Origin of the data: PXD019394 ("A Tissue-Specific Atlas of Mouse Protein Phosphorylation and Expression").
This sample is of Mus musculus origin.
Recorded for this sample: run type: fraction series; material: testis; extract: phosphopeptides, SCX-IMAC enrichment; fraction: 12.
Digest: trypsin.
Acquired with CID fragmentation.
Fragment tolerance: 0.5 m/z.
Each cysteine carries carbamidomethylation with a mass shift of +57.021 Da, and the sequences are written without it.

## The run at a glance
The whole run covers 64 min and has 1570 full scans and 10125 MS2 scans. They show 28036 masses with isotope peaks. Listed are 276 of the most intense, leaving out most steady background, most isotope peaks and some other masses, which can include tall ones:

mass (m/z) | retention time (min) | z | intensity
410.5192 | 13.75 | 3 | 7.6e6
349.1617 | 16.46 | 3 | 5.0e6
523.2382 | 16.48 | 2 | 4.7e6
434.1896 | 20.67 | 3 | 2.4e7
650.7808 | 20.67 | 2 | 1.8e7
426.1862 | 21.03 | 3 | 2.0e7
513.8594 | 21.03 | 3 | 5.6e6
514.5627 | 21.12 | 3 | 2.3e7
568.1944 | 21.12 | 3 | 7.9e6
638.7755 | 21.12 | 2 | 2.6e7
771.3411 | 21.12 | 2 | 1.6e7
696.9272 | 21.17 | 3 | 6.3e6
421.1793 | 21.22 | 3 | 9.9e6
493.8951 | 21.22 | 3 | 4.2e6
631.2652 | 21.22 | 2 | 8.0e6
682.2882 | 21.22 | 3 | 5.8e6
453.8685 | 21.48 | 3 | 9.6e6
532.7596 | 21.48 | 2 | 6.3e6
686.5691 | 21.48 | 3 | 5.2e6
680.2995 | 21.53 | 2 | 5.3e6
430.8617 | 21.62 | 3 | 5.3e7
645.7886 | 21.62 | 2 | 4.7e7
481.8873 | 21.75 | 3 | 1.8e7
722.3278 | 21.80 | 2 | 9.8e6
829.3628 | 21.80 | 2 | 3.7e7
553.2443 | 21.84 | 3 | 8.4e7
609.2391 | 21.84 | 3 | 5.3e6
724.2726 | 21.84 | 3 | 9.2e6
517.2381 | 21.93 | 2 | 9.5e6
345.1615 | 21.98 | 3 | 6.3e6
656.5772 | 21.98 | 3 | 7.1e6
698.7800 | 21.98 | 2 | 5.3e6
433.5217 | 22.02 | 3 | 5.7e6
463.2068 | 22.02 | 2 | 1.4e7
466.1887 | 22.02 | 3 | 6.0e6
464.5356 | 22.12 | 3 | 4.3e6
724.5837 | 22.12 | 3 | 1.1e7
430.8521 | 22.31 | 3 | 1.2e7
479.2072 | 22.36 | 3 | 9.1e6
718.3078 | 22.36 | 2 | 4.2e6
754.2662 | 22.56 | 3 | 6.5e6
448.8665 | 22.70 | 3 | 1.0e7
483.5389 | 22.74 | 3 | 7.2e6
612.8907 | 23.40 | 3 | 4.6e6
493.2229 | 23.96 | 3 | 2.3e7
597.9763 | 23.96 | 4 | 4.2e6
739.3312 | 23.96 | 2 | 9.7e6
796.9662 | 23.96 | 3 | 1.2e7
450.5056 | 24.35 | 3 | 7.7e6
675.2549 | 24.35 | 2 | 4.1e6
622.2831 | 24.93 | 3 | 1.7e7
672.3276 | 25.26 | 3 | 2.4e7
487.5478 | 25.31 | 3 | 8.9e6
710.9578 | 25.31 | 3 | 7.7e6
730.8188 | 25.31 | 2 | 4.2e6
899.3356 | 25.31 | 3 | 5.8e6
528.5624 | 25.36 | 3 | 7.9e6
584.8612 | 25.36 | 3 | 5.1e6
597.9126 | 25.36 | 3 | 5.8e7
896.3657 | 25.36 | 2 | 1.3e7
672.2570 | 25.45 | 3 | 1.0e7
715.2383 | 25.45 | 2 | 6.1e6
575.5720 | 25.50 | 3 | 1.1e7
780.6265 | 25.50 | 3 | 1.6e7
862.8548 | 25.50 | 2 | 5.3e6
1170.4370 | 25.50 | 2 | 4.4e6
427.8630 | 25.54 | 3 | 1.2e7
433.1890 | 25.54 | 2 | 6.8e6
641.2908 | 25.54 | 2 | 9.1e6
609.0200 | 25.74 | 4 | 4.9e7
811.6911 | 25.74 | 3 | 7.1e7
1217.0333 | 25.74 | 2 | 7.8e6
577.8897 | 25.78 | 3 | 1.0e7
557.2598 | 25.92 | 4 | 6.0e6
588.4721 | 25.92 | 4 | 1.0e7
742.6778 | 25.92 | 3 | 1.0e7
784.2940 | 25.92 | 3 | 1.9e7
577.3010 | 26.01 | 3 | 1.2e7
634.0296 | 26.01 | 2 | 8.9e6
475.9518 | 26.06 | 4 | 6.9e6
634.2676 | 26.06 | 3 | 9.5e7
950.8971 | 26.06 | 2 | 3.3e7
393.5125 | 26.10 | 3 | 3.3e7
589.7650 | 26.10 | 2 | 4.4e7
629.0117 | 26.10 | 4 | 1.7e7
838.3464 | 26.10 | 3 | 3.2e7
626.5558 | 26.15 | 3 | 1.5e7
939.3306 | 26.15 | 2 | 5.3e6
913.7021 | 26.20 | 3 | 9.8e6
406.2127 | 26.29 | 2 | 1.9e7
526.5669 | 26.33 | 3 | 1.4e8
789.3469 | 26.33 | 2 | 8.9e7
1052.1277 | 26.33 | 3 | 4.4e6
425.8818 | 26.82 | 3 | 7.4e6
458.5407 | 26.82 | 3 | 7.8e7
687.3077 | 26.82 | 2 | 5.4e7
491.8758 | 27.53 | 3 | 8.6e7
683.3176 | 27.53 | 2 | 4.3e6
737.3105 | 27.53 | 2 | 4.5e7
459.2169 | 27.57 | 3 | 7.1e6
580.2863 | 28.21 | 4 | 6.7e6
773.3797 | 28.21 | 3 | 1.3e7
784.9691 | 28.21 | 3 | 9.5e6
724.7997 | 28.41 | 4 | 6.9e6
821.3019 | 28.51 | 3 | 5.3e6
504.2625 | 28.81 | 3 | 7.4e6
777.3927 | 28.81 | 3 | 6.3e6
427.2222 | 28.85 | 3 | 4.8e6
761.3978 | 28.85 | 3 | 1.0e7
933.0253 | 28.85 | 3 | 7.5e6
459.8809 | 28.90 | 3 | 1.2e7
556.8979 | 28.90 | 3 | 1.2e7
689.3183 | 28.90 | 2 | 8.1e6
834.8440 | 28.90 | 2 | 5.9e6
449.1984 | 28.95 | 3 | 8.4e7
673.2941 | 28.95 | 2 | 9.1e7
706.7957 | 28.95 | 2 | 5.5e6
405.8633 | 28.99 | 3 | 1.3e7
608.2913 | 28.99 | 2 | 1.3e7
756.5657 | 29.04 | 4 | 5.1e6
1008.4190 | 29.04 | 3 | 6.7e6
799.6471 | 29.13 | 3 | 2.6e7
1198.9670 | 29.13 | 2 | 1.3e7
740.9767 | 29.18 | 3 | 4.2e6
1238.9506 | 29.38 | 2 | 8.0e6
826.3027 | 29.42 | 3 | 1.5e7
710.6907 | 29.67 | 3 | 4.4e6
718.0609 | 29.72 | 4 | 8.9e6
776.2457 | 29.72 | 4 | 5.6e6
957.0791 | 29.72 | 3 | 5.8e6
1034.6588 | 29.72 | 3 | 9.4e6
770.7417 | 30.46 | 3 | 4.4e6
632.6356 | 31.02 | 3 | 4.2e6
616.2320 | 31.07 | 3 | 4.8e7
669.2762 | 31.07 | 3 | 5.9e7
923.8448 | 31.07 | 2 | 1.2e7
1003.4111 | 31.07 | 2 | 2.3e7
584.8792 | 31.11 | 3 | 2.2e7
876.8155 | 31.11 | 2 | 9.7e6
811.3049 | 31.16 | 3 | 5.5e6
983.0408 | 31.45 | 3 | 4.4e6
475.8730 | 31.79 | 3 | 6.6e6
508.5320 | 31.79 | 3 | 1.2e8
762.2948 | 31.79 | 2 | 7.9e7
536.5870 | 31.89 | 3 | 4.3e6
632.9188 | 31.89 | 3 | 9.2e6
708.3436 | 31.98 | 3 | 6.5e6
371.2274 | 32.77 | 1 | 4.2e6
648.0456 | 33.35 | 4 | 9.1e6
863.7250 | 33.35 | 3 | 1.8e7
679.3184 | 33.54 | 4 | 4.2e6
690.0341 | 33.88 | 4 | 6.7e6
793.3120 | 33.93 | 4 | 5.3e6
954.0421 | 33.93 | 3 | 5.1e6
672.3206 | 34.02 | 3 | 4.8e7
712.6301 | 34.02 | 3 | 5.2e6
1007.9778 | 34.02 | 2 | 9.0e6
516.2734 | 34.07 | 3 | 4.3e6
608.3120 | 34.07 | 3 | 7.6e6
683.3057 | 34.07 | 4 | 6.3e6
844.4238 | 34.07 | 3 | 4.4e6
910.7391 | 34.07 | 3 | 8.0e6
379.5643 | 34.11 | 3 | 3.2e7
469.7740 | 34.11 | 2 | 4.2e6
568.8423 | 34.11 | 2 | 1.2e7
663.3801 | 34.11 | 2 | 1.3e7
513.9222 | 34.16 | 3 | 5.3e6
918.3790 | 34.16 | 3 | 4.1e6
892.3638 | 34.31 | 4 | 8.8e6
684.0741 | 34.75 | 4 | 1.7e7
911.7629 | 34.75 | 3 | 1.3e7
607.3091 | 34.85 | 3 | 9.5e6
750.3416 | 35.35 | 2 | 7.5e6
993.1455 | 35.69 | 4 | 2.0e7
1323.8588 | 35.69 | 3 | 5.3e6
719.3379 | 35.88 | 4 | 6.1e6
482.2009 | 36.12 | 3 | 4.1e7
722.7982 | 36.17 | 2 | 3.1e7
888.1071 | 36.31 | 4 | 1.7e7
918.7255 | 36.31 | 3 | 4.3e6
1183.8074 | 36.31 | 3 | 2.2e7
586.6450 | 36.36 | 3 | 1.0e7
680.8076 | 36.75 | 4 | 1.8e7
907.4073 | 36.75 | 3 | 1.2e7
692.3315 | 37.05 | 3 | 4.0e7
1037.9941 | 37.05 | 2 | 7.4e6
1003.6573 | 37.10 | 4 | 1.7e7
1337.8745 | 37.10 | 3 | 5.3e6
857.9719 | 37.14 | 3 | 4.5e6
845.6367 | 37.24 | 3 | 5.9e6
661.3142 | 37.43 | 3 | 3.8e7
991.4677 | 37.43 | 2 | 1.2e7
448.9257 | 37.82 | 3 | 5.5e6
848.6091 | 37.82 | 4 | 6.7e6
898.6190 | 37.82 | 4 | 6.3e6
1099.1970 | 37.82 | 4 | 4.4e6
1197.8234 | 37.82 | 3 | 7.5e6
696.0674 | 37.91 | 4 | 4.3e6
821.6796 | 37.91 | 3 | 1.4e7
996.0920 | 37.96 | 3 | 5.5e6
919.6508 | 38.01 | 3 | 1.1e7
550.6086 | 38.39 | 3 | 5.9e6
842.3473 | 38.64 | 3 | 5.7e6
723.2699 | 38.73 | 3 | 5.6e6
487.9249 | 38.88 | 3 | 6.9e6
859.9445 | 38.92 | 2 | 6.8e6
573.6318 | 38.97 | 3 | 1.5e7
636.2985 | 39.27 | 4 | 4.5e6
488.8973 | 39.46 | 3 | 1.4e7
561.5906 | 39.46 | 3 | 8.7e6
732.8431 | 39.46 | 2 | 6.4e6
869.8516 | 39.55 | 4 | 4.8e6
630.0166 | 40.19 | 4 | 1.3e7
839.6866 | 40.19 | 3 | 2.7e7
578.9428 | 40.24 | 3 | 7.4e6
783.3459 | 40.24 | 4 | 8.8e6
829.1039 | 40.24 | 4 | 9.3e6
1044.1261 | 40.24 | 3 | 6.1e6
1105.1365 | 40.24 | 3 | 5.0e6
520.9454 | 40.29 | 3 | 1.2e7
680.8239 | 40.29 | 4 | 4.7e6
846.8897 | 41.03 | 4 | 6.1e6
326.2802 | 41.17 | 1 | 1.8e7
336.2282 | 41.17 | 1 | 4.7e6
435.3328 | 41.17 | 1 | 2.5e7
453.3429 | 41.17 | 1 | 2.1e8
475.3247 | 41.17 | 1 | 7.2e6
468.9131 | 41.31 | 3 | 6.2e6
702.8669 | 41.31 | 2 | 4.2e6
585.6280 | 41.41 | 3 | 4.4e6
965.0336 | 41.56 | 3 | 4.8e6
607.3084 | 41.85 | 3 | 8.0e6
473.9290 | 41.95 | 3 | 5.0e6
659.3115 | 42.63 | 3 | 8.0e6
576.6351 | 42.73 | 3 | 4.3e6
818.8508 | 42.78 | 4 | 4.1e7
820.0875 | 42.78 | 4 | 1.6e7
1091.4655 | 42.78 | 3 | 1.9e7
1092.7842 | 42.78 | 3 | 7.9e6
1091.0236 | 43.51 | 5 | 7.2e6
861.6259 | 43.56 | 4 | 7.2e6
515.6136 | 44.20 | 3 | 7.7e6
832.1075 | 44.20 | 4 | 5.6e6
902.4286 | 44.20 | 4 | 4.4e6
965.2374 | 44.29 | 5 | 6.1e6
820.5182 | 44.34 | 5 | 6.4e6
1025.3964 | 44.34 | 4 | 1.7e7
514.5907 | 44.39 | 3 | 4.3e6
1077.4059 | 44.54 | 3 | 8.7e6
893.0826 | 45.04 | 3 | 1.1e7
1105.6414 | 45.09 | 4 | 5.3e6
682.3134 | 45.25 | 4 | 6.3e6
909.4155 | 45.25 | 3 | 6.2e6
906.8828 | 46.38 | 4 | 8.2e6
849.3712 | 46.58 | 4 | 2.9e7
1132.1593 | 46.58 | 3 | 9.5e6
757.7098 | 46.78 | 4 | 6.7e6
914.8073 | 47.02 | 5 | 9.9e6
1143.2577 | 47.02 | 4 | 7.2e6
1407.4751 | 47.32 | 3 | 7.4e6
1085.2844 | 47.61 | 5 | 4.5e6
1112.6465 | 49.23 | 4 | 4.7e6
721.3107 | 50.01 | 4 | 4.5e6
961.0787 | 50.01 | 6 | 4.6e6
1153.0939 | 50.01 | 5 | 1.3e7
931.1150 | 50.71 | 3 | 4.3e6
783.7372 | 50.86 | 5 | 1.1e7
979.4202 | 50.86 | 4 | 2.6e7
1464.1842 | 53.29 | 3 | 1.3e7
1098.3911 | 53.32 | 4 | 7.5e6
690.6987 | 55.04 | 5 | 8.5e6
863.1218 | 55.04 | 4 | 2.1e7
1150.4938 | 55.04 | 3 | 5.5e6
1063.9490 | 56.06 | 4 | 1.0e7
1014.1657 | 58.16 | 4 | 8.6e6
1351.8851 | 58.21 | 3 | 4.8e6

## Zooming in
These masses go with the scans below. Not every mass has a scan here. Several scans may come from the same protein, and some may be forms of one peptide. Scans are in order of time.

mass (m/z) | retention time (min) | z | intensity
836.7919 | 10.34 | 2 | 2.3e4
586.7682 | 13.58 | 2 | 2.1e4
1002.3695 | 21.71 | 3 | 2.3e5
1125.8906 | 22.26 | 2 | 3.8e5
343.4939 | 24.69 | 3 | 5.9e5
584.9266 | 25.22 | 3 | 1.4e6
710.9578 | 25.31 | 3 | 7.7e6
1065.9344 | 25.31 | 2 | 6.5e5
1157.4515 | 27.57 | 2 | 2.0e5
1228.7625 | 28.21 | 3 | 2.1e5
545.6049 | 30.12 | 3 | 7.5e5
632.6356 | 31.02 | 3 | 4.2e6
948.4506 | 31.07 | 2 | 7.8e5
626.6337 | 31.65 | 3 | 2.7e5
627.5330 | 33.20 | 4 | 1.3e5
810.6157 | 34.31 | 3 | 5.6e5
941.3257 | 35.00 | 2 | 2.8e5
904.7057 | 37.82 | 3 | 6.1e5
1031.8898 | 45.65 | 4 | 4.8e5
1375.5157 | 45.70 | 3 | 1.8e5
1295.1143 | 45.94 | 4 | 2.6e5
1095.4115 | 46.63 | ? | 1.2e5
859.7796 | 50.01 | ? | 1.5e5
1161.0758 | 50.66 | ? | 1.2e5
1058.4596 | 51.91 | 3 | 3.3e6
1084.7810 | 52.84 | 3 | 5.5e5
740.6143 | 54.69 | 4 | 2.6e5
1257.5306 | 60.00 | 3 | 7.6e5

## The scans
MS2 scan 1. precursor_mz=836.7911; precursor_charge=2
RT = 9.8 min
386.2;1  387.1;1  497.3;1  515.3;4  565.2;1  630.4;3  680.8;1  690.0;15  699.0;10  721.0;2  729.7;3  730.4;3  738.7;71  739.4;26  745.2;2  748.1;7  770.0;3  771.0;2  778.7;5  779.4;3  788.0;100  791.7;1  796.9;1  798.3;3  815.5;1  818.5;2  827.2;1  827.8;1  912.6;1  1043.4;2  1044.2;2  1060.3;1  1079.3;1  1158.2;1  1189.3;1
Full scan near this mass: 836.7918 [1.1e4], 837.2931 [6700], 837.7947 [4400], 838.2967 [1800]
Suggested sequence: ARKAS[Phospho]S[Phospho]S[Phospho]DDEGGPR
How sure: 0.80
Protein: A-kinase anchor protein 12 (Akap12, Q9WTQ5), if the peptide is right
Marked peaks: y5 (515.3), y6 (630.4), parent-H3PO4^2 (788.0), b9-H3PO4 (1060.3)

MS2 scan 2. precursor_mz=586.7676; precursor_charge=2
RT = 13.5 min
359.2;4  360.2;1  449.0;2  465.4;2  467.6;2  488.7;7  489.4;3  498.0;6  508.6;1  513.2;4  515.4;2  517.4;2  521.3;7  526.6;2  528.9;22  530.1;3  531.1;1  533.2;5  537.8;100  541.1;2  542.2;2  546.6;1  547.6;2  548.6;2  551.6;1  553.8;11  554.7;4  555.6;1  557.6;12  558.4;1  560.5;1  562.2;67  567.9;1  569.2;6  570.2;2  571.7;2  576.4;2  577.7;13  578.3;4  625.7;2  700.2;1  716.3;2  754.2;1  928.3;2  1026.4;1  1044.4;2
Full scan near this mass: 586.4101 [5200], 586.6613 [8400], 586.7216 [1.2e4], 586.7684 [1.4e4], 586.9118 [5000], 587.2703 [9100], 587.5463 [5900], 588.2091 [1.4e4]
Suggested sequence: KSGSISSS[Phospho]PSR
How sure: 0.65
Not ruled out: KSGSIS[Phospho]SSPSR 0.20; KSGSISS[Phospho]SPSR 0.10
The peaks do not settle the modification site.
Protein: Delta(14)-sterol reductase LBR (Lbr, Q3U9G9)
Marked peaks for the leading candidate: y3 (359.2), parent-H3PO4^2 (537.8), b6-H2O (542.2), parent-H2O^2 (577.7), b8-H3PO4 (716.3), y10 (1044.4)

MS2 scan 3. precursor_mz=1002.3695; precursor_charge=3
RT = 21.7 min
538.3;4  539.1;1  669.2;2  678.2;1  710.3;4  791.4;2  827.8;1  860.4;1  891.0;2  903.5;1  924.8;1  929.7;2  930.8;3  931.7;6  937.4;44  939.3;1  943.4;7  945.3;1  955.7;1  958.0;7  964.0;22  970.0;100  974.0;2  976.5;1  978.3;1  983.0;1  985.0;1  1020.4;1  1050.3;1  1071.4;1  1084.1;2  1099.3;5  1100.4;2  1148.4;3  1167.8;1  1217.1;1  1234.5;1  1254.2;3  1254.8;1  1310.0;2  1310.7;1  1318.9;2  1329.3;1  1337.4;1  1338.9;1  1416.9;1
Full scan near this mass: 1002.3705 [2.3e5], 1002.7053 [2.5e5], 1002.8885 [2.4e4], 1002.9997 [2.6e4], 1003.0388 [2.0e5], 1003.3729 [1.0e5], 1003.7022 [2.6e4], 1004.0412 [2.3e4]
Suggested sequence: AEEGGES[Phospho]EGDASEKDAKEGGS[Phospho]DGDHPER
How sure: 0.50
Not ruled out: AEEGGES[Phospho]EGDAS[Phospho]EKDAKEGGSDGDHPER 0.40; AEEGGESEGDAS[Phospho]EKDAKEGGS[Phospho]DGDHPER 0.10
The peaks do not settle the modification site.
Protein: 17S U2 SnRNP complex component HTATSF1 (Htatsf1, Q8BGC0)
Marked peaks for the leading candidate: y4 (538.3), y4 isotope (539.1), y6 (710.3), b10-H3PO4 (943.4), parent-H3PO4^3 (970.0), b22-H3PO4^2 (1099.3), b22^2 (1148.4), b25-H3PO4^2 (1254.2)

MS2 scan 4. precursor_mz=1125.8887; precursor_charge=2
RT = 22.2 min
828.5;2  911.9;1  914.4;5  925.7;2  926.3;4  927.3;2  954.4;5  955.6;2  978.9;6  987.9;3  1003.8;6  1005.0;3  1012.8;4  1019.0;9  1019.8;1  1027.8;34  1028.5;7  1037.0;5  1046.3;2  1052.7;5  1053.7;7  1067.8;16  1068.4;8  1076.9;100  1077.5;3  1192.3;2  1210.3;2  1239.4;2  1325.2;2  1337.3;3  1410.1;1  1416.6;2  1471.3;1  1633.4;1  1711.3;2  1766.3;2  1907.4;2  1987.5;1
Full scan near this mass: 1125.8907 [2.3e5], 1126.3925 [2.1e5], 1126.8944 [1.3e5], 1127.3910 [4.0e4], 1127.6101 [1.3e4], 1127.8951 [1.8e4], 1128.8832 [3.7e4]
Suggested sequence: SGKNS[Phospho]QEDS[Phospho]EDS[Phospho]EEKDVK
How sure: 0.55
Not ruled out: S[Phospho]GKNSQEDS[Phospho]EDS[Phospho]EEKDVK 0.25
The peaks do not settle the modification site.
Protein: Nuclear ubiquitous casein and cyclin-dependent kinase substrate 1 (Nucks1, Q80XU3), if the peptide is right
Marked peaks for the leading candidate: b8-H3PO4 (828.5), y7 (914.4), b8 (926.3), b8 isotope (927.3), b16-H3PO4^2 (954.4), y16-H3PO4^2 (1005.0), parent-H3PO4^2 (1076.9), b11-H3PO4 (1239.4), b11 (1337.3), b13 (1633.4)

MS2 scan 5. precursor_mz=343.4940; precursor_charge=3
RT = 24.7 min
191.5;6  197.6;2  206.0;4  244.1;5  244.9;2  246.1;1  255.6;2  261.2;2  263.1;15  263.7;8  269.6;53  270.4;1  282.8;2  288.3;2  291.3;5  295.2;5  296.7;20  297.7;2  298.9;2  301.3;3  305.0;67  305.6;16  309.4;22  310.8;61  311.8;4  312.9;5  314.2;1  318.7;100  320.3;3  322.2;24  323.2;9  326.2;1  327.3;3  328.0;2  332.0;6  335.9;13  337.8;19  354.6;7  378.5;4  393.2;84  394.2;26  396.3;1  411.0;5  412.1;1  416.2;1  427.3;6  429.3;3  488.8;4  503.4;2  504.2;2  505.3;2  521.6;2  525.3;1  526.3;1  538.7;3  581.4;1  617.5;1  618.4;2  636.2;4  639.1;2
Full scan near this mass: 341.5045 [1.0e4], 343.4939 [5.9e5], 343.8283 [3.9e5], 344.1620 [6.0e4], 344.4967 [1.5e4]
Suggested sequence: SRS[Phospho]PQAFR
How sure: 0.80
Not ruled out: S[Phospho]RSPQAFR 0.20
The peaks do not settle the modification site.
Protein: E3 ubiquitin-protein ligase RBBP6 (Rbbp6, P97868)
Marked peaks for the leading candidate: b2 (244.1), y4^2 (261.2), b5-H3PO4^2 (269.6), b6-H3PO4^2 (305.0), parent-H3PO4^3 (310.8), b5^2 (318.7), y2 (322.2), parent-H2O^3 (337.8), y3 or y6^2 (393.2), b3 (411.0), b3 isotope (412.1), b5 (636.2)

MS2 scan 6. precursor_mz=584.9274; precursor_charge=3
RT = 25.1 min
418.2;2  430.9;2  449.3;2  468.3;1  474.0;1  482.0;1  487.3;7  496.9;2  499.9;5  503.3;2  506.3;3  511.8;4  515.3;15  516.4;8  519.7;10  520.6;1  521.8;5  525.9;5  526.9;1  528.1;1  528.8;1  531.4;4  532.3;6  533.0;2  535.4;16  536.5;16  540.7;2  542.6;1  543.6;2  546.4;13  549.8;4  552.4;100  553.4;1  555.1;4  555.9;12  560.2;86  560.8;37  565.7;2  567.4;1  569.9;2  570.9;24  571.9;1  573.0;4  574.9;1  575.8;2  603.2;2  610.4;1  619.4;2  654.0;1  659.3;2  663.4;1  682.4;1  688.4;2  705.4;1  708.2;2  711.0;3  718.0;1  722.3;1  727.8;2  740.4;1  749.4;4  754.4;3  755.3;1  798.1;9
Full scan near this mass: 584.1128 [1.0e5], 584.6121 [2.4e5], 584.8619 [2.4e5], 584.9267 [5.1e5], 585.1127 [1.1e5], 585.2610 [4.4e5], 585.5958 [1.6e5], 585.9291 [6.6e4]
Suggested sequence: SASSSSRKS[Phospho]LS[Phospho]PGVSR
How sure: 0.65
Not ruled out: SASSS[Phospho]SRKSLS[Phospho]PGVSR 0.10; SASS[Phospho]SSRKSLS[Phospho]PGVSR 0.10; SASSSS[Phospho]RKSLS[Phospho]PGVSR 0.10
The peaks do not settle the modification site.
Protein: Apoptotic chromatin condensation inducer in the nucleus (Acin1, Q9JIX8)
Marked peaks for the leading candidate: b9-H3PO4^2 (430.9), b10-H3PO4^2 (487.3), y5 (515.3), parent-H3PO4^3 (552.4), b11-H3PO4^2 (570.9), y12^2 (711.0), y13^2 (754.4), y14^2 (798.1)

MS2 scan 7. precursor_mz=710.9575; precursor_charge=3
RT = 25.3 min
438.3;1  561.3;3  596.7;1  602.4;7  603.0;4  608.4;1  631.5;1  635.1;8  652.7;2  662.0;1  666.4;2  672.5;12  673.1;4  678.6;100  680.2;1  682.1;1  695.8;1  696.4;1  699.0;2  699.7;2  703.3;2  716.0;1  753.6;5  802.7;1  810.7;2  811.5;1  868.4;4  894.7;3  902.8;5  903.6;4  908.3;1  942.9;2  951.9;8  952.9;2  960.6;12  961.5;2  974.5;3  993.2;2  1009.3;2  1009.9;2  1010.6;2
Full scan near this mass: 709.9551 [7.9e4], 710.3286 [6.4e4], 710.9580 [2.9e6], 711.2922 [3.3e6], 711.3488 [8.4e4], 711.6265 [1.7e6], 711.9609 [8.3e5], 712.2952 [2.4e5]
Suggested sequence: IDS[Phospho]DDDEEKEGDEEKVAK
How sure: 0.99
Protein: Protein IWS1 homolog (Iws1, Q8C1D8)
Marked peaks: y16^3 (635.1), parent-H3PO4^3 (678.6), y13^2 (753.6), y14^2 (810.7), y15^2 (868.4), y16^2 (951.9), y17-H3PO4^2 (960.6)

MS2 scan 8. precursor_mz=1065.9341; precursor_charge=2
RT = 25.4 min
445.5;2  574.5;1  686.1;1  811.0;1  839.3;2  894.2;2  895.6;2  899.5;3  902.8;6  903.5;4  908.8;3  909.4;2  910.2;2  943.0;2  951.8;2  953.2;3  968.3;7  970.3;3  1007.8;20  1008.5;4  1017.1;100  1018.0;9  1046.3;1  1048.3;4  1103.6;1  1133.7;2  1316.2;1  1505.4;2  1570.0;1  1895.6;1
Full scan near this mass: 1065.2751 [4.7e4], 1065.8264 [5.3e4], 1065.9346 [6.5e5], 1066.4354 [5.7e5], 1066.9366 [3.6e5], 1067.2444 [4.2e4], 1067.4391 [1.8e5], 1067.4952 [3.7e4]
Suggested sequence: IDS[Phospho]DDDEEKEGDEEKVAK
How sure: 0.90
Protein: Protein IWS1 homolog (Iws1, Q8C1D8)
Marked peaks: y16-H3PO4^2 (902.8), b16-H3PO4^2 (908.8), parent-H3PO4^2 (1017.1)

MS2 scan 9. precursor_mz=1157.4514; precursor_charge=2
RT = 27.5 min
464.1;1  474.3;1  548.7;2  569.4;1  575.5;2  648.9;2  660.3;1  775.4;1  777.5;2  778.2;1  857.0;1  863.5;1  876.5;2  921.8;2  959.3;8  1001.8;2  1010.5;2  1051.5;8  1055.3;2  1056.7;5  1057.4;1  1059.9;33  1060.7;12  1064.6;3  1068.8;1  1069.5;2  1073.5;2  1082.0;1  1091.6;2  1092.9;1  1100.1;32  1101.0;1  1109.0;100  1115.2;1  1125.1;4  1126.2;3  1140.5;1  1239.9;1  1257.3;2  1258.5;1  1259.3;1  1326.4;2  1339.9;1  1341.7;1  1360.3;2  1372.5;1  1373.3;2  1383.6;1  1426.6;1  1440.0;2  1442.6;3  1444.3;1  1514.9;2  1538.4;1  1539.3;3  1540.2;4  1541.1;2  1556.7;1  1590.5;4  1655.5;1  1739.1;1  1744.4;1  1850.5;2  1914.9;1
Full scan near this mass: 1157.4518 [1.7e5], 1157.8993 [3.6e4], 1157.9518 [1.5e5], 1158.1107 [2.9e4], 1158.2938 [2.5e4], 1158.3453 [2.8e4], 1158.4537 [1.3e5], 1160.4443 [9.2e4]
Suggested sequence: VVCDADDS[Phospho]DS[Phospho]DVVSDKSGKR
How sure: 0.60
Not ruled out: VVCDADDS[Phospho]DSDVVS[Phospho]DKSGKR 0.15; VVCDADDS[Phospho]DSDVVSDKS[Phospho]GKR 0.05
The peaks do not settle the modification site.
Protein: Protein IWS1 homolog (Iws1, Q8C1D8)
Marked peaks for the leading candidate: y8 (876.5), b9-H3PO4 (959.3), y11 (1257.3), y11 isotope (1258.5), y13 (1539.3)

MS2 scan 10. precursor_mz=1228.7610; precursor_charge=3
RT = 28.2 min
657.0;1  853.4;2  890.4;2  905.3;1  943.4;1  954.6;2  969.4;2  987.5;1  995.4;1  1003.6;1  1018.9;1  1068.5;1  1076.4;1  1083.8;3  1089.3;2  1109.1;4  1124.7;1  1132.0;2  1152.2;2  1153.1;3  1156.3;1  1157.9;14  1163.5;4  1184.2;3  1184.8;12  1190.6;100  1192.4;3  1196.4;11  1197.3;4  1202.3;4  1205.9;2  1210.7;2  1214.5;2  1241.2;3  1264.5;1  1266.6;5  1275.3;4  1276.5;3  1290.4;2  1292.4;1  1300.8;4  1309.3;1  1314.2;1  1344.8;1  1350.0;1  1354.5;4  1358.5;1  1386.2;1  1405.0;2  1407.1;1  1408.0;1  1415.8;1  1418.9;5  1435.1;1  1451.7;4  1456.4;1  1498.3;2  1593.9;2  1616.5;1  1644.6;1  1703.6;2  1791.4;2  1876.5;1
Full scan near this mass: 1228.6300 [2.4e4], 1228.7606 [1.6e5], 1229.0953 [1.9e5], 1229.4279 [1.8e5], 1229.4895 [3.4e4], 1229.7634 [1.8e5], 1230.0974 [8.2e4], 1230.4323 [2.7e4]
Suggested sequence: QKIEKEDDS[Phospho]EGEES[Phospho]EEEEEGEEEGSESES[Phospho]R
How sure: 0.30
Not ruled out: QKIEKEDDS[Phospho]EGEES[Phospho]EEEEEGEEEGSES[Phospho]ESR 0.30; QKIEKEDDS[Phospho]EGEES[Phospho]EEEEEGEEEGS[Phospho]ESESR 0.30
The peaks do not settle the modification site.
Protein: SWI/SNF-related matrix-associated actin-dependent regulator of chromatin subfamily A member 4 (Smarca4, Q3TKT4)
Marked peaks for the leading candidate: b8-NH3 (969.4), y18^2 (1109.1), y20-H3PO4^2 (1153.1), b20-H3PO4^2 or b10-H3PO4 (1184.8), y20^2 (1202.3), y21^2 (1266.6), y11 (1275.3), y11 isotope (1276.5), y22-H3PO4^2 (1300.8), b12-NH3 (1451.7), y26^2 (1593.9)

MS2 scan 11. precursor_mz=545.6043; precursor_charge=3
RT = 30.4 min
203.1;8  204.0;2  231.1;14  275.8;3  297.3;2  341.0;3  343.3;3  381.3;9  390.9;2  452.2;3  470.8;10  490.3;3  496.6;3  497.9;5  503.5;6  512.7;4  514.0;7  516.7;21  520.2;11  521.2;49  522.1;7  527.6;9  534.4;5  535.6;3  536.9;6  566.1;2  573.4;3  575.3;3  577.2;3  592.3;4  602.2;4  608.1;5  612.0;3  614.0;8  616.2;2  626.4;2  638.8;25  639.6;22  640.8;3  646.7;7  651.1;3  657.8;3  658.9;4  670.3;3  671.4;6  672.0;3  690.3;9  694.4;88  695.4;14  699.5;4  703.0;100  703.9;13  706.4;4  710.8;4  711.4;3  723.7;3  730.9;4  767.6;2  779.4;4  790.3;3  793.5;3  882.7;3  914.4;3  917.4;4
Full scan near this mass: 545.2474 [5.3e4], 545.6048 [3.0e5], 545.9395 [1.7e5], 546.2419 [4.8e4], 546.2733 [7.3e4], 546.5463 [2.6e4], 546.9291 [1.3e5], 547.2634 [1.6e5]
Suggested sequence: FSGSGSATSYSLTITR
How sure: 0.90
Protein: Ig kappa chain V-VI region NQ2-6.1 (P04945)
Marked peaks: y8^2 (470.8), y4 (490.3), b11^2 (516.7), y9^2 (521.2), y6 (690.3)

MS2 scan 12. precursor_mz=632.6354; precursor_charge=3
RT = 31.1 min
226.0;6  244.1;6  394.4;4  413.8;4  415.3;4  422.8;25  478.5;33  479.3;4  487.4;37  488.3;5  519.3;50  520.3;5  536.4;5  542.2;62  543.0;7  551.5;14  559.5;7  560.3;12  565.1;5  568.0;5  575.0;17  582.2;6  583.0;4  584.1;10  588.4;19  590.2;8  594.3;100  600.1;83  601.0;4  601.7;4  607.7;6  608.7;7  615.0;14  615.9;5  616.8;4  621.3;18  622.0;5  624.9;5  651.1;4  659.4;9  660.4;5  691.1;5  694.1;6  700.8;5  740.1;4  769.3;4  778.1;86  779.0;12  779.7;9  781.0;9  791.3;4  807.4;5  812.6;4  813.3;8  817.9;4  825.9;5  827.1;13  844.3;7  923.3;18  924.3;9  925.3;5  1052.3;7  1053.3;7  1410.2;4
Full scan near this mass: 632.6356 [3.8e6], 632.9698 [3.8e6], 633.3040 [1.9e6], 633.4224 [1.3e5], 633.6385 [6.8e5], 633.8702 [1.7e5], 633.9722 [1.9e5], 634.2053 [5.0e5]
Suggested sequence: SSS[Phospho]PAKAVDEGKVNMAPK
How sure: 0.70
Not ruled out: S[Phospho]SSPAKAVDEGKVNMAPK 0.15; SS[Phospho]SPAKAVDEGKVNMAPK 0.10
The peaks do not settle the modification site.
Protein: Transport and Golgi organization protein 1 homolog (Mia3, Q8BI84)
Marked peaks for the leading candidate: y2-H2O (226.0), y7^2 (394.4), y8^2 (422.8), y9^2 (487.4), y15^3 or b16-H3PO4^3 (519.3), y5-H2O or y16-H3PO4^3 (542.2), b17-H3PO4^3 or b16^3 (551.5), y5 (560.3), y16^3 (575.0), b17^3 (584.1), y11^2 (594.3), parent-H3PO4^3 (600.1), y6 (659.4), y13^2 (694.1), y15^2 or b16-H3PO4^2 (778.1), y16-H3PO4^2 (812.6), b16^2 (827.1), y8 (844.3), b9 (923.3), b9 isotope (924.3), b10 (1052.3)

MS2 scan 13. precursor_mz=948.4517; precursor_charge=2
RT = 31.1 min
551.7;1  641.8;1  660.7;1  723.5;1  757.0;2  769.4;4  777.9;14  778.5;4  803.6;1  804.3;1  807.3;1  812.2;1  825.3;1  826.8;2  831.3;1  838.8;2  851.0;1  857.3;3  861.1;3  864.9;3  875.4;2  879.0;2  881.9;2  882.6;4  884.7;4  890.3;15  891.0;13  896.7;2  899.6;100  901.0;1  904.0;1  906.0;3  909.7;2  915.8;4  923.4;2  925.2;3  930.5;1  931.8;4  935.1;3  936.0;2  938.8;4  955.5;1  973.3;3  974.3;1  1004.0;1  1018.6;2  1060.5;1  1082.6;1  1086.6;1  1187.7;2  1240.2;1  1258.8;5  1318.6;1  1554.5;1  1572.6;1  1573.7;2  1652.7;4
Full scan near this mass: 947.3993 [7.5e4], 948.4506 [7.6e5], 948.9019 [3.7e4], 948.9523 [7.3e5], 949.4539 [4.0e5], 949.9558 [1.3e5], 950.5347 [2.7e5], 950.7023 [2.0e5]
Suggested sequence: SSS[Phospho]PAKAVDEGKVNMAPK
How sure: 0.65
Not ruled out: S[Phospho]SSPAKAVDEGKVNMAPK 0.20
The peaks do not settle the modification site.
Protein: Transport and Golgi organization protein 1 homolog (Mia3, Q8BI84)
Marked peaks for the leading candidate: y7-H2O (769.4), y15^2 or b16-H3PO4^2 (777.9), b9-H3PO4 (825.3), b17^2 (875.4), parent-H3PO4^2 (899.6), y9 (973.3), y9 isotope (974.3), y12 (1258.8), b16 (1652.7)

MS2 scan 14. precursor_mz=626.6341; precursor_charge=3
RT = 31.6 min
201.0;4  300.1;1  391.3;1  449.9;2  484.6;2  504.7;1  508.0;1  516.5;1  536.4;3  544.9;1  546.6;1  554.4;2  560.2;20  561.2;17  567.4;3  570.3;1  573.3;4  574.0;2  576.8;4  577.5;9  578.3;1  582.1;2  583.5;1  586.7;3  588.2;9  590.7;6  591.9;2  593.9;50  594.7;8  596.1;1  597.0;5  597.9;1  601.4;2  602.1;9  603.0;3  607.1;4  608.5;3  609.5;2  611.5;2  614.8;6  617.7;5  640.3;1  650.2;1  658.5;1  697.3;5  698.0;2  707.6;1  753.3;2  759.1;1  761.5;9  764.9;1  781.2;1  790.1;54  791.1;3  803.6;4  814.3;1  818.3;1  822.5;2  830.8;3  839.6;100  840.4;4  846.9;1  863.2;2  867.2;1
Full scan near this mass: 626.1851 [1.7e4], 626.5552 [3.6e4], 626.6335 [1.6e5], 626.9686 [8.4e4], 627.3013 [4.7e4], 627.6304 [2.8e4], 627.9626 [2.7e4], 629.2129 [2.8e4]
Suggested sequence: AEVGQEGEAGQFDGEKVK
How sure: 0.90
Protein: A-kinase anchor protein 12 (Akap12, Q9WTQ5)
Marked peaks: b2 (201.0), y5 or y16^3 (560.2), b12^2 (602.1), y13^2 (697.3), y14^2 (761.5), y15^2 (790.1), y7 (822.5), y16^2 (839.6)

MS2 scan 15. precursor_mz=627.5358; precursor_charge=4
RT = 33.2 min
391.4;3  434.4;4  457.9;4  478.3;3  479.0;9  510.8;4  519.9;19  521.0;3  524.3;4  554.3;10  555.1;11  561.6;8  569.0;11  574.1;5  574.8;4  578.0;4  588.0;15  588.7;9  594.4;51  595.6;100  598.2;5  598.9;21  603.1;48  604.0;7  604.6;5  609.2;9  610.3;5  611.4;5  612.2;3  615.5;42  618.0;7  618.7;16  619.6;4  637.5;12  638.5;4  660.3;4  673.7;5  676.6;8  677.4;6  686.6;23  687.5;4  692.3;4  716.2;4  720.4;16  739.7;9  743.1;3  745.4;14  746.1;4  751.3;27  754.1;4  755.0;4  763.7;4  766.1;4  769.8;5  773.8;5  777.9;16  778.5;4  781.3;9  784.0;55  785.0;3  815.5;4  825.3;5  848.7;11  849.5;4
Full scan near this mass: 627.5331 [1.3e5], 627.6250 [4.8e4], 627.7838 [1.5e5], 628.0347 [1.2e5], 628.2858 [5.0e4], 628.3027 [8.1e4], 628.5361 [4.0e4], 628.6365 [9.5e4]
Suggested sequence: S[Phospho]ADSELKHSTPSPTKYSLS[Phospho]PSK
How sure: 0.15
Not ruled out: SADSELKHST[Phospho]PSPTKYSLS[Phospho]PSK 0.10; S[Phospho]ADSELKHSTPS[Phospho]PTKYSLSPSK 0.10; SADSELKHST[Phospho]PS[Phospho]PTKYSLSPSK 0.10
The peaks do not settle the modification site.
Protein: E3 SUMO-protein ligase RanBP2 (Ranbp2, Q9ERU9), if the peptide is right
Marked peaks for the leading candidate: b10-H3PO4^2 (519.9), y10^2 (594.4), parent-H3PO4^4 (603.1), b13-H3PO4^2 (660.3), y12^2 (686.6)

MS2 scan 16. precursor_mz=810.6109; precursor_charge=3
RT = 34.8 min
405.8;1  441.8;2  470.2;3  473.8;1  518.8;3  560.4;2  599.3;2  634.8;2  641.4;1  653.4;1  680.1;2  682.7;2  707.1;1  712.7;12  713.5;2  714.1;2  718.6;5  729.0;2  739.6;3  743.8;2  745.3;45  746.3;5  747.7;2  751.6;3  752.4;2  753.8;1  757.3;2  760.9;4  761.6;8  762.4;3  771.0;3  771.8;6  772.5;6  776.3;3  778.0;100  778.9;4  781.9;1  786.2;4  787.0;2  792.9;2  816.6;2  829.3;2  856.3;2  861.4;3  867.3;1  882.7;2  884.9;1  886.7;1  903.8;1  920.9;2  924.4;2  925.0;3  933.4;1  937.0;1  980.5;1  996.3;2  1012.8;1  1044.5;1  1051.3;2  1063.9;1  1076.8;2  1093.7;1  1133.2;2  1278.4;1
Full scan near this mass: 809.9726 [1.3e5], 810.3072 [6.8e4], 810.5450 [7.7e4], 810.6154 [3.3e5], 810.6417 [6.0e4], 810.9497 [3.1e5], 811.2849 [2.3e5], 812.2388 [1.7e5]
Suggested sequence: no confident match

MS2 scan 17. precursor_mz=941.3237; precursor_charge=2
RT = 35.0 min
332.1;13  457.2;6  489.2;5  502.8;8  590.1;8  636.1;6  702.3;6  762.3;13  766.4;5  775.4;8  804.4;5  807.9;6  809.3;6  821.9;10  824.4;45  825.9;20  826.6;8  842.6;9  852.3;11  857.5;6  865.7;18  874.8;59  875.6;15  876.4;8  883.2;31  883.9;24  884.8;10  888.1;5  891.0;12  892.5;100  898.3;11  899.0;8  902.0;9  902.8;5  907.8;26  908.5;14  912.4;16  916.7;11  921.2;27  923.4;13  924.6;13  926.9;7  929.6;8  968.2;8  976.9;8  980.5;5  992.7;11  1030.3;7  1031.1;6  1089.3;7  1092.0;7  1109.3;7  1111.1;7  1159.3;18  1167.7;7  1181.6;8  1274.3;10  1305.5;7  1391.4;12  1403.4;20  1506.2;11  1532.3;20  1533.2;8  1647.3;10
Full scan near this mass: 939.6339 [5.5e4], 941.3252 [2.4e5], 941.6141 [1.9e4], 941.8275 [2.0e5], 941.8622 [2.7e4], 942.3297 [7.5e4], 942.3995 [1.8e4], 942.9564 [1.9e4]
Suggested sequence: LFDDS[Phospho]DEKEDEEDTD
How sure: 0.99
Protein: 17S U2 SnRNP complex component HTATSF1 (Htatsf1, Q8BGC0)
Marked peaks: y3-H2O (332.1), y5-H2O (590.1), b11^2 (702.3), y13-H3PO4^2 (762.3), b13-H3PO4^2 (775.4), b7-H3PO4 (804.4), b13^2 (824.4), b14-H3PO4^2 (825.9), y7 (852.3), b14^2 (874.8), parent-H3PO4^2 (892.5), b7 (902.0), b8 (1030.3), y9 (1109.3), b9 (1159.3), b10 (1274.3), b11-H3PO4 (1305.5), y11 (1391.4), b11 (1403.4), y12 (1506.2), b12 (1532.3), b12 isotope (1533.2), b13 (1647.3)

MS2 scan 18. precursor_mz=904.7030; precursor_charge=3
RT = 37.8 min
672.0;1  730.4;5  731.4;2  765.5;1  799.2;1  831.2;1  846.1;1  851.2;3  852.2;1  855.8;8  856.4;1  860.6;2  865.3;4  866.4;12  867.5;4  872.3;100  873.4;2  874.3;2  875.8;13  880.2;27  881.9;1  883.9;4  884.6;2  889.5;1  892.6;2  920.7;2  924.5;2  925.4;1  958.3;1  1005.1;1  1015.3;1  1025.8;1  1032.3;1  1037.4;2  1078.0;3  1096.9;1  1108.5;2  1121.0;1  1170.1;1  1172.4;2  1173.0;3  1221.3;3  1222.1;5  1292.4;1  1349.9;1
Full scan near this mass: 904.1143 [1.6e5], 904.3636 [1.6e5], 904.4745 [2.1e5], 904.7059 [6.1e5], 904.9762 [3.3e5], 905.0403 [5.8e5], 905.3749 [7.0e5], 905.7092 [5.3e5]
Suggested sequence: NRPGYVS[Phospho]EEEEDDEDYEMAVKK
How sure: 0.75
Not ruled out: NRPGY[Phospho]VSEEEEDDEDYEMAVKK 0.10
The peaks do not settle the modification site.
Protein: E3 SUMO-protein ligase RanBP2 (Ranbp2, Q9ERU9)
Marked peaks for the leading candidate: parent-H3PO4^3 (872.3), b15-H3PO4^2 (874.3), y20-H3PO4^2 (1172.4)

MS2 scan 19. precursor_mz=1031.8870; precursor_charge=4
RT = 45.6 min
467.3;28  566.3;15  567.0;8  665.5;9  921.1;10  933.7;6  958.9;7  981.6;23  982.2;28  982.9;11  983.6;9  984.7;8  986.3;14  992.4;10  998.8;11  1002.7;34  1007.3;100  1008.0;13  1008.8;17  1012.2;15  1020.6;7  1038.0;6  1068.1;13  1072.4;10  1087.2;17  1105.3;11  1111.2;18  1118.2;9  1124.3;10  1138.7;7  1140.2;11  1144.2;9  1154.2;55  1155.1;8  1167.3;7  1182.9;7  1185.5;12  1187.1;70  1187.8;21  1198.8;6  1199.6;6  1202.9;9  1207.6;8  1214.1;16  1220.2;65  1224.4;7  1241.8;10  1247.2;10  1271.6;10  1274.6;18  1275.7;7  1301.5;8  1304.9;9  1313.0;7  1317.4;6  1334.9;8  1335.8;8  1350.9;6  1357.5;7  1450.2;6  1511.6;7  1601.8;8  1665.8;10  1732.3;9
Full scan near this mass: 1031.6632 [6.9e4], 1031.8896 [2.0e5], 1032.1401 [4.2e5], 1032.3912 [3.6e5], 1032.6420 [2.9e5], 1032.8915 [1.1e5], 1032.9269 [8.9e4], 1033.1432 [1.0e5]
Suggested sequence: VLDEEGS[Phospho]EREFEEDS[Phospho]DEKEEEGDDDEEEVVYER
How sure: 0.99
Protein: 17S U2 SnRNP complex component HTATSF1 (Htatsf1, Q8BGC0)
Marked peaks: y3 (467.3), y4 (566.3), y5 (665.5), parent-H3PO4^4 (1007.3), b27^3 (1111.2), b28^3 (1154.2), y9 (1167.3), b29^3 (1187.1), b30^3 (1220.2), b10 (1224.4), b20^2 (1271.6), b31^3 (1274.6), y31^3 or y21-NH3^2 (1304.9), y21^2 (1313.0), b21^2 (1335.8)

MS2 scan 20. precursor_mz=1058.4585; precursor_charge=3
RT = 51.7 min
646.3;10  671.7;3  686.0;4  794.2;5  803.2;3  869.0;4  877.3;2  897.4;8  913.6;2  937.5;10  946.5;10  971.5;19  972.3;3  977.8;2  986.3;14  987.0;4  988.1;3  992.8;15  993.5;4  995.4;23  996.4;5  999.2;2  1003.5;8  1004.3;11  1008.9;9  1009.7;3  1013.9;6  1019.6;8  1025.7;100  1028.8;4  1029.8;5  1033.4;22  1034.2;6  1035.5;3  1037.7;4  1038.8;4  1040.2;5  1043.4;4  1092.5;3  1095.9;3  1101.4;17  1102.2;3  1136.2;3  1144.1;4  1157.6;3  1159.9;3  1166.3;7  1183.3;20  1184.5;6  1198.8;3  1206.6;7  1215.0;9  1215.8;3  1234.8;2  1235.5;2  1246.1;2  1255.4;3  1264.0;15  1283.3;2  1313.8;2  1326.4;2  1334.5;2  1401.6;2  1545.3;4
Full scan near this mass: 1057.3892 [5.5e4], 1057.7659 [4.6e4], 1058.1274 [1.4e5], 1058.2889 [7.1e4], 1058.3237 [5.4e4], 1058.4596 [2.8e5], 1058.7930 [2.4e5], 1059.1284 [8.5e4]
Suggested sequence: RRQFDEES[Phospho]LESFS[Phospho]SMPDPIDPTTVTK as its M+1 isotope
How sure: 0.25
Not ruled out: RRQFDEESLES[Phospho]FS[Phospho]SMPDPIDPTTVTK as its M+1 isotope 0.25; RRQFDEES[Phospho]LES[Phospho]FSSMPDPIDPTTVTK as its M+1 isotope 0.20; RRQFDEESLES[Phospho]FSS[Phospho]MPDPIDPTTVTK as its M+1 isotope 0.10
The peaks do not settle the modification site.
Protein: Pericentriolar material 1 protein (Pcm1, Q9R0L6), if the peptide is right
Marked peaks for the leading candidate: y6 (646.3), b15-H3PO4^2 (946.5), y9 (971.5), y9 isotope (972.3), b15-H2O^2 (986.3), b15^2 (995.4), parent-H3PO4^3 (1025.7), b17^2 (1101.4), b19-H3PO4^2 (1157.6), y11 (1183.3), y11 isotope (1184.5), b19^2 (1206.6), b20-H3PO4^2 (1215.0), b20^2 or b21-H3PO4^2 (1264.0), y13 (1401.6)

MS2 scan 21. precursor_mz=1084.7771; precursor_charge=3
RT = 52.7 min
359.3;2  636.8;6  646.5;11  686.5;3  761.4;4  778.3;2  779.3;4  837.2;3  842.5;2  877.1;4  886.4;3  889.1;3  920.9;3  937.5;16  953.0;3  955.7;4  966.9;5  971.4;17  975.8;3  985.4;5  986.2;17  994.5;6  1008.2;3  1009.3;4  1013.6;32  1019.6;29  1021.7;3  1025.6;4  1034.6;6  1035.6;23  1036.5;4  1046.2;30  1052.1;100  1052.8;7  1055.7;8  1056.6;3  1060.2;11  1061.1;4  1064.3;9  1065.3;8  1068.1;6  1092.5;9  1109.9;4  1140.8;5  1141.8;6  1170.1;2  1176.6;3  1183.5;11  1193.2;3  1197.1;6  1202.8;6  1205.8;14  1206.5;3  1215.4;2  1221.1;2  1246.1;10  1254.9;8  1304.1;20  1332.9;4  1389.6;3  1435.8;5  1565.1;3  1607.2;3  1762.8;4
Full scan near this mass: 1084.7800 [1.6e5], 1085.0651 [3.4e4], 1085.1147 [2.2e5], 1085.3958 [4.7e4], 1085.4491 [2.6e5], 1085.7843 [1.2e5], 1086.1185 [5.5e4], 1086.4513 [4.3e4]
Suggested sequence: RRQFDEES[Phospho]LES[Phospho]FSS[Phospho]MPDPIDPTTVTK
How sure: 0.45
Not ruled out: RRQFDEES[Phospho]LESFS[Phospho]S[Phospho]MPDPIDPTTVTK 0.20; RRQFDEES[Phospho]LES[Phospho]FS[Phospho]SMPDPIDPTTVTK 0.15; RRQFDEESLES[Phospho]FS[Phospho]S[Phospho]MPDPIDPTTVTK 0.05
The peaks do not settle the modification site.
Protein: Pericentriolar material 1 protein (Pcm1, Q9R0L6)
Marked peaks for the leading candidate: b10-H3PO4^2 (636.8), y6 (646.5), b13^2 (886.4), b14-H3PO4^2 (920.9), y9 (971.4), b15-H3PO4^2 (986.2), y18-H3PO4^2 (1013.6), b15^2 (1035.6), parent-H3PO4^3 (1052.1), b17-H3PO4^2 (1092.5), b18-H3PO4^2 (1140.8), y11 (1183.5), b19^2 (1246.1), b20-H3PO4^2 (1254.9), b20^2 (1304.1), y22^2 (1332.9)

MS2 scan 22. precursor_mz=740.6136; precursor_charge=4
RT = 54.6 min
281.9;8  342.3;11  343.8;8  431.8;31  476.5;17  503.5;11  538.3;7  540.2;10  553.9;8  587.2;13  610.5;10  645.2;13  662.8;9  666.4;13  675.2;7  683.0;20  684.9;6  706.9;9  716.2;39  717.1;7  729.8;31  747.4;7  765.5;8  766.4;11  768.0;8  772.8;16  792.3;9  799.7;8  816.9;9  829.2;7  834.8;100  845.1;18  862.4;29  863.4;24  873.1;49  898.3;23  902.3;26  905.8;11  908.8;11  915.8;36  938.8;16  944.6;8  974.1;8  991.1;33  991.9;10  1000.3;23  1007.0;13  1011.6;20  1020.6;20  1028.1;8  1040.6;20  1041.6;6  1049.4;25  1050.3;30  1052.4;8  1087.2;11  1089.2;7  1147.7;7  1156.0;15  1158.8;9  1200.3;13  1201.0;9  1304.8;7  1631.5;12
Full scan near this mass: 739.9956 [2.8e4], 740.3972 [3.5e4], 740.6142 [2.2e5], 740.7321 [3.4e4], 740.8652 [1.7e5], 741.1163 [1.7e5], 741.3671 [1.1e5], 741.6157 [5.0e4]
Suggested sequence: [Acetyl]-GDEDWEAEILKPHVSSYVPVFEKDK
How sure: 0.99
Protein: ATP-dependent RNA helicase DDX4 (Ddx4, Q61496)
Marked peaks: b3 (343.8), y7^2 (431.8), b5 (645.2), y17^3 (662.8), y5 (666.4), y19^3 (729.8), y6-H2O (747.4), y6 or b20^3 (765.5), y13^2 (768.0), b13-H2O^2 or y20^3 (772.8), y14^2 (816.9), y21^3 (834.8), b7 (845.1), y7 (862.4), y22^3 (873.1), y23^3 (915.8), b8 (974.1), b17-H2O^2 (991.1), b17^2 (1000.3), b18-H2O^2 (1040.6), b18^2 (1049.4), b9 (1087.2), b19-H2O^2 (1089.2), b20^2 (1147.7), b10 (1200.3), y14 (1631.5)

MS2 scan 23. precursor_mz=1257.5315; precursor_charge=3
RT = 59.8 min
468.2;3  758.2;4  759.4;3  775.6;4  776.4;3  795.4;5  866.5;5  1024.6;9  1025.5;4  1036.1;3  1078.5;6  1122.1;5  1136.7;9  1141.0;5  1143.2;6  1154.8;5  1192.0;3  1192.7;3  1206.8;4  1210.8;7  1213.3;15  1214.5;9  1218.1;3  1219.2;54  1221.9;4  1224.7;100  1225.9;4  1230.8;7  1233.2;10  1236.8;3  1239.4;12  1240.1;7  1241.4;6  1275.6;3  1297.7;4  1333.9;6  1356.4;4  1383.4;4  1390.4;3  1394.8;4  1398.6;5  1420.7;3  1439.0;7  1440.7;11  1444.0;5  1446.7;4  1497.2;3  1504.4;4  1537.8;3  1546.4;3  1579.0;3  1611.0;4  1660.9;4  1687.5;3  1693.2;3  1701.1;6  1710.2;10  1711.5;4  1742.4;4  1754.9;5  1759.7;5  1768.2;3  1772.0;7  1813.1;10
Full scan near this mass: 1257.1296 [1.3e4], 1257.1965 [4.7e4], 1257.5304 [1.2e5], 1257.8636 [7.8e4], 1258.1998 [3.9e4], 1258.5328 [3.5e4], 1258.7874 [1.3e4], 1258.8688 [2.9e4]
Suggested sequence: NHT[Phospho]PMVINS[Phospho]DTDEEEEEEEEEVSAALTLAHLK as its M+1 isotope
How sure: 0.45
Not ruled out: NHTPMVINS[Phospho]DT[Phospho]DEEEEEEEEEVSAALTLAHLK as its M+1 isotope 0.20; NHT[Phospho]PMVINSDT[Phospho]DEEEEEEEEEVSAALTLAHLK as its M+1 isotope 0.10; NHTPMVINS[Phospho]DTDEEEEEEEEEVS[Phospho]AALTLAHLK as its M+1 isotope 0.05
The peaks do not settle the modification site.
Protein: a variant or close relative of Mediator of DNA damage checkpoint protein 1 (Mdc1, Q5PSV9)
Marked peaks for the leading candidate: y4 (468.2), y7 (795.4), y8 (866.5), y10 (1024.6), y10 isotope (1025.5), y19^2 (1078.5), y20^2 (1143.2), y31-H2O^3 (1213.3), y31^3 (1219.2), parent-H3PO4^3 (1224.7), b25-H3PO4^2 (1439.0), y30^2 (1759.7)

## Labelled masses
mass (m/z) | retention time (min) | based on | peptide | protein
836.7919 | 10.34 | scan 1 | ARKAS[Phospho]S[Phospho]S[Phospho]DDEGGPR (uncertain) | Akap12, if the peptide is right
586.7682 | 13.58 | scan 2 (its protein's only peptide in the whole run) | KSGSISSS[Phospho]PSR (site uncertain) | Lbr (rests on one peptide)
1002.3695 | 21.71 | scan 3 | AEEGGES[Phospho]EGDASEKDAKEGGS[Phospho]DGDHPER (site uncertain) | Htatsf1
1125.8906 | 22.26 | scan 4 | SGKNS[Phospho]QEDS[Phospho]EDS[Phospho]EEKDVK (uncertain) | Nucks1, if the peptide is right
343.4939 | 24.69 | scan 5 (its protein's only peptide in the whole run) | SRS[Phospho]PQAFR (site uncertain) | Rbbp6 (rests on one peptide)
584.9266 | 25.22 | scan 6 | SASSSSRKS[Phospho]LS[Phospho]PGVSR (site uncertain) | Acin1
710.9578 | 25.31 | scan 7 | IDS[Phospho]DDDEEKEGDEEKVAK | Iws1
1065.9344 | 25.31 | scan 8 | IDS[Phospho]DDDEEKEGDEEKVAK | Iws1
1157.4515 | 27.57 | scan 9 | VVCDADDS[Phospho]DS[Phospho]DVVSDKSGKR (site uncertain) | Iws1
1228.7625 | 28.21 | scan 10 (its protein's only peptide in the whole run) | QKIEKEDDS[Phospho]EGEES[Phospho]EEEEEGEEEGSESES[Phospho]R (site uncertain) | Smarca4 (rests on one peptide)
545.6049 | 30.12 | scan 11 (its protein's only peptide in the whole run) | FSGSGSATSYSLTITR | Ig kappa chain V-VI region NQ2-6.1 (P04945) (rests on one peptide)
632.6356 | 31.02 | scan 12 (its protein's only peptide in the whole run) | SSS[Phospho]PAKAVDEGKVNMAPK (site uncertain) | Mia3 (rests on one peptide)
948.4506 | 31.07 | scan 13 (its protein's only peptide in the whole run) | SSS[Phospho]PAKAVDEGKVNMAPK (site uncertain) | Mia3 (rests on one peptide)
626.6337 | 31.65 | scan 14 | AEVGQEGEAGQFDGEKVK | Akap12
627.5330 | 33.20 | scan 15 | S[Phospho]ADSELKHSTPSPTKYSLS[Phospho]PSK (only a guess) | Ranbp2, if the peptide is right
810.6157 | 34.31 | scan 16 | no label | -
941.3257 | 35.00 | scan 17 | LFDDS[Phospho]DEKEDEEDTD | Htatsf1
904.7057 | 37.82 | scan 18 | NRPGYVS[Phospho]EEEEDDEDYEMAVKK (site uncertain) | Ranbp2
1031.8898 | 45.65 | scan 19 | VLDEEGS[Phospho]EREFEEDS[Phospho]DEKEEEGDDDEEEVVYER | Htatsf1
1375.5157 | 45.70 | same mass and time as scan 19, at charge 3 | VLDEEGS[Phospho]EREFEEDS[Phospho]DEKEEEGDDDEEEVVYER | Htatsf1
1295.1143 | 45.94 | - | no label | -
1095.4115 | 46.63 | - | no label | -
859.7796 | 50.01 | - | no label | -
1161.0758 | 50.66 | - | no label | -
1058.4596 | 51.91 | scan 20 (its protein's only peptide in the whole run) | RRQFDEES[Phospho]LESFS[Phospho]SMPDPIDPTTVTK as its M+1 isotope (only a guess) | Pcm1, if the peptide is right (rests on one peptide)
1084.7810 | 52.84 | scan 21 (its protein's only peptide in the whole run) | RRQFDEES[Phospho]LES[Phospho]FSS[Phospho]MPDPIDPTTVTK (site uncertain) | Pcm1 (rests on one peptide)
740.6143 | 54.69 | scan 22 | [Acetyl]-GDEDWEAEILKPHVSSYVPVFEKDK | Ddx4
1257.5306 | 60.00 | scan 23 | NHT[Phospho]PMVINS[Phospho]DTDEEEEEEEEEVSAALTLAHLK as its M+1 isotope (site uncertain) | a variant or close relative of Mdc1

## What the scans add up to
- Scans 3, 17 and 19: 3 peptides of 17S U2 SnRNP complex component HTATSF1 (Htatsf1, Q8BGC0). These scans cover residues 435-462, 607-639 and 675-689 of its 757 residues.
- Scans 7, 8 and 9: 2 peptides of Protein IWS1 homolog (Iws1, Q8C1D8). These scans cover residues 319-336 and 359-378 of its 766 residues.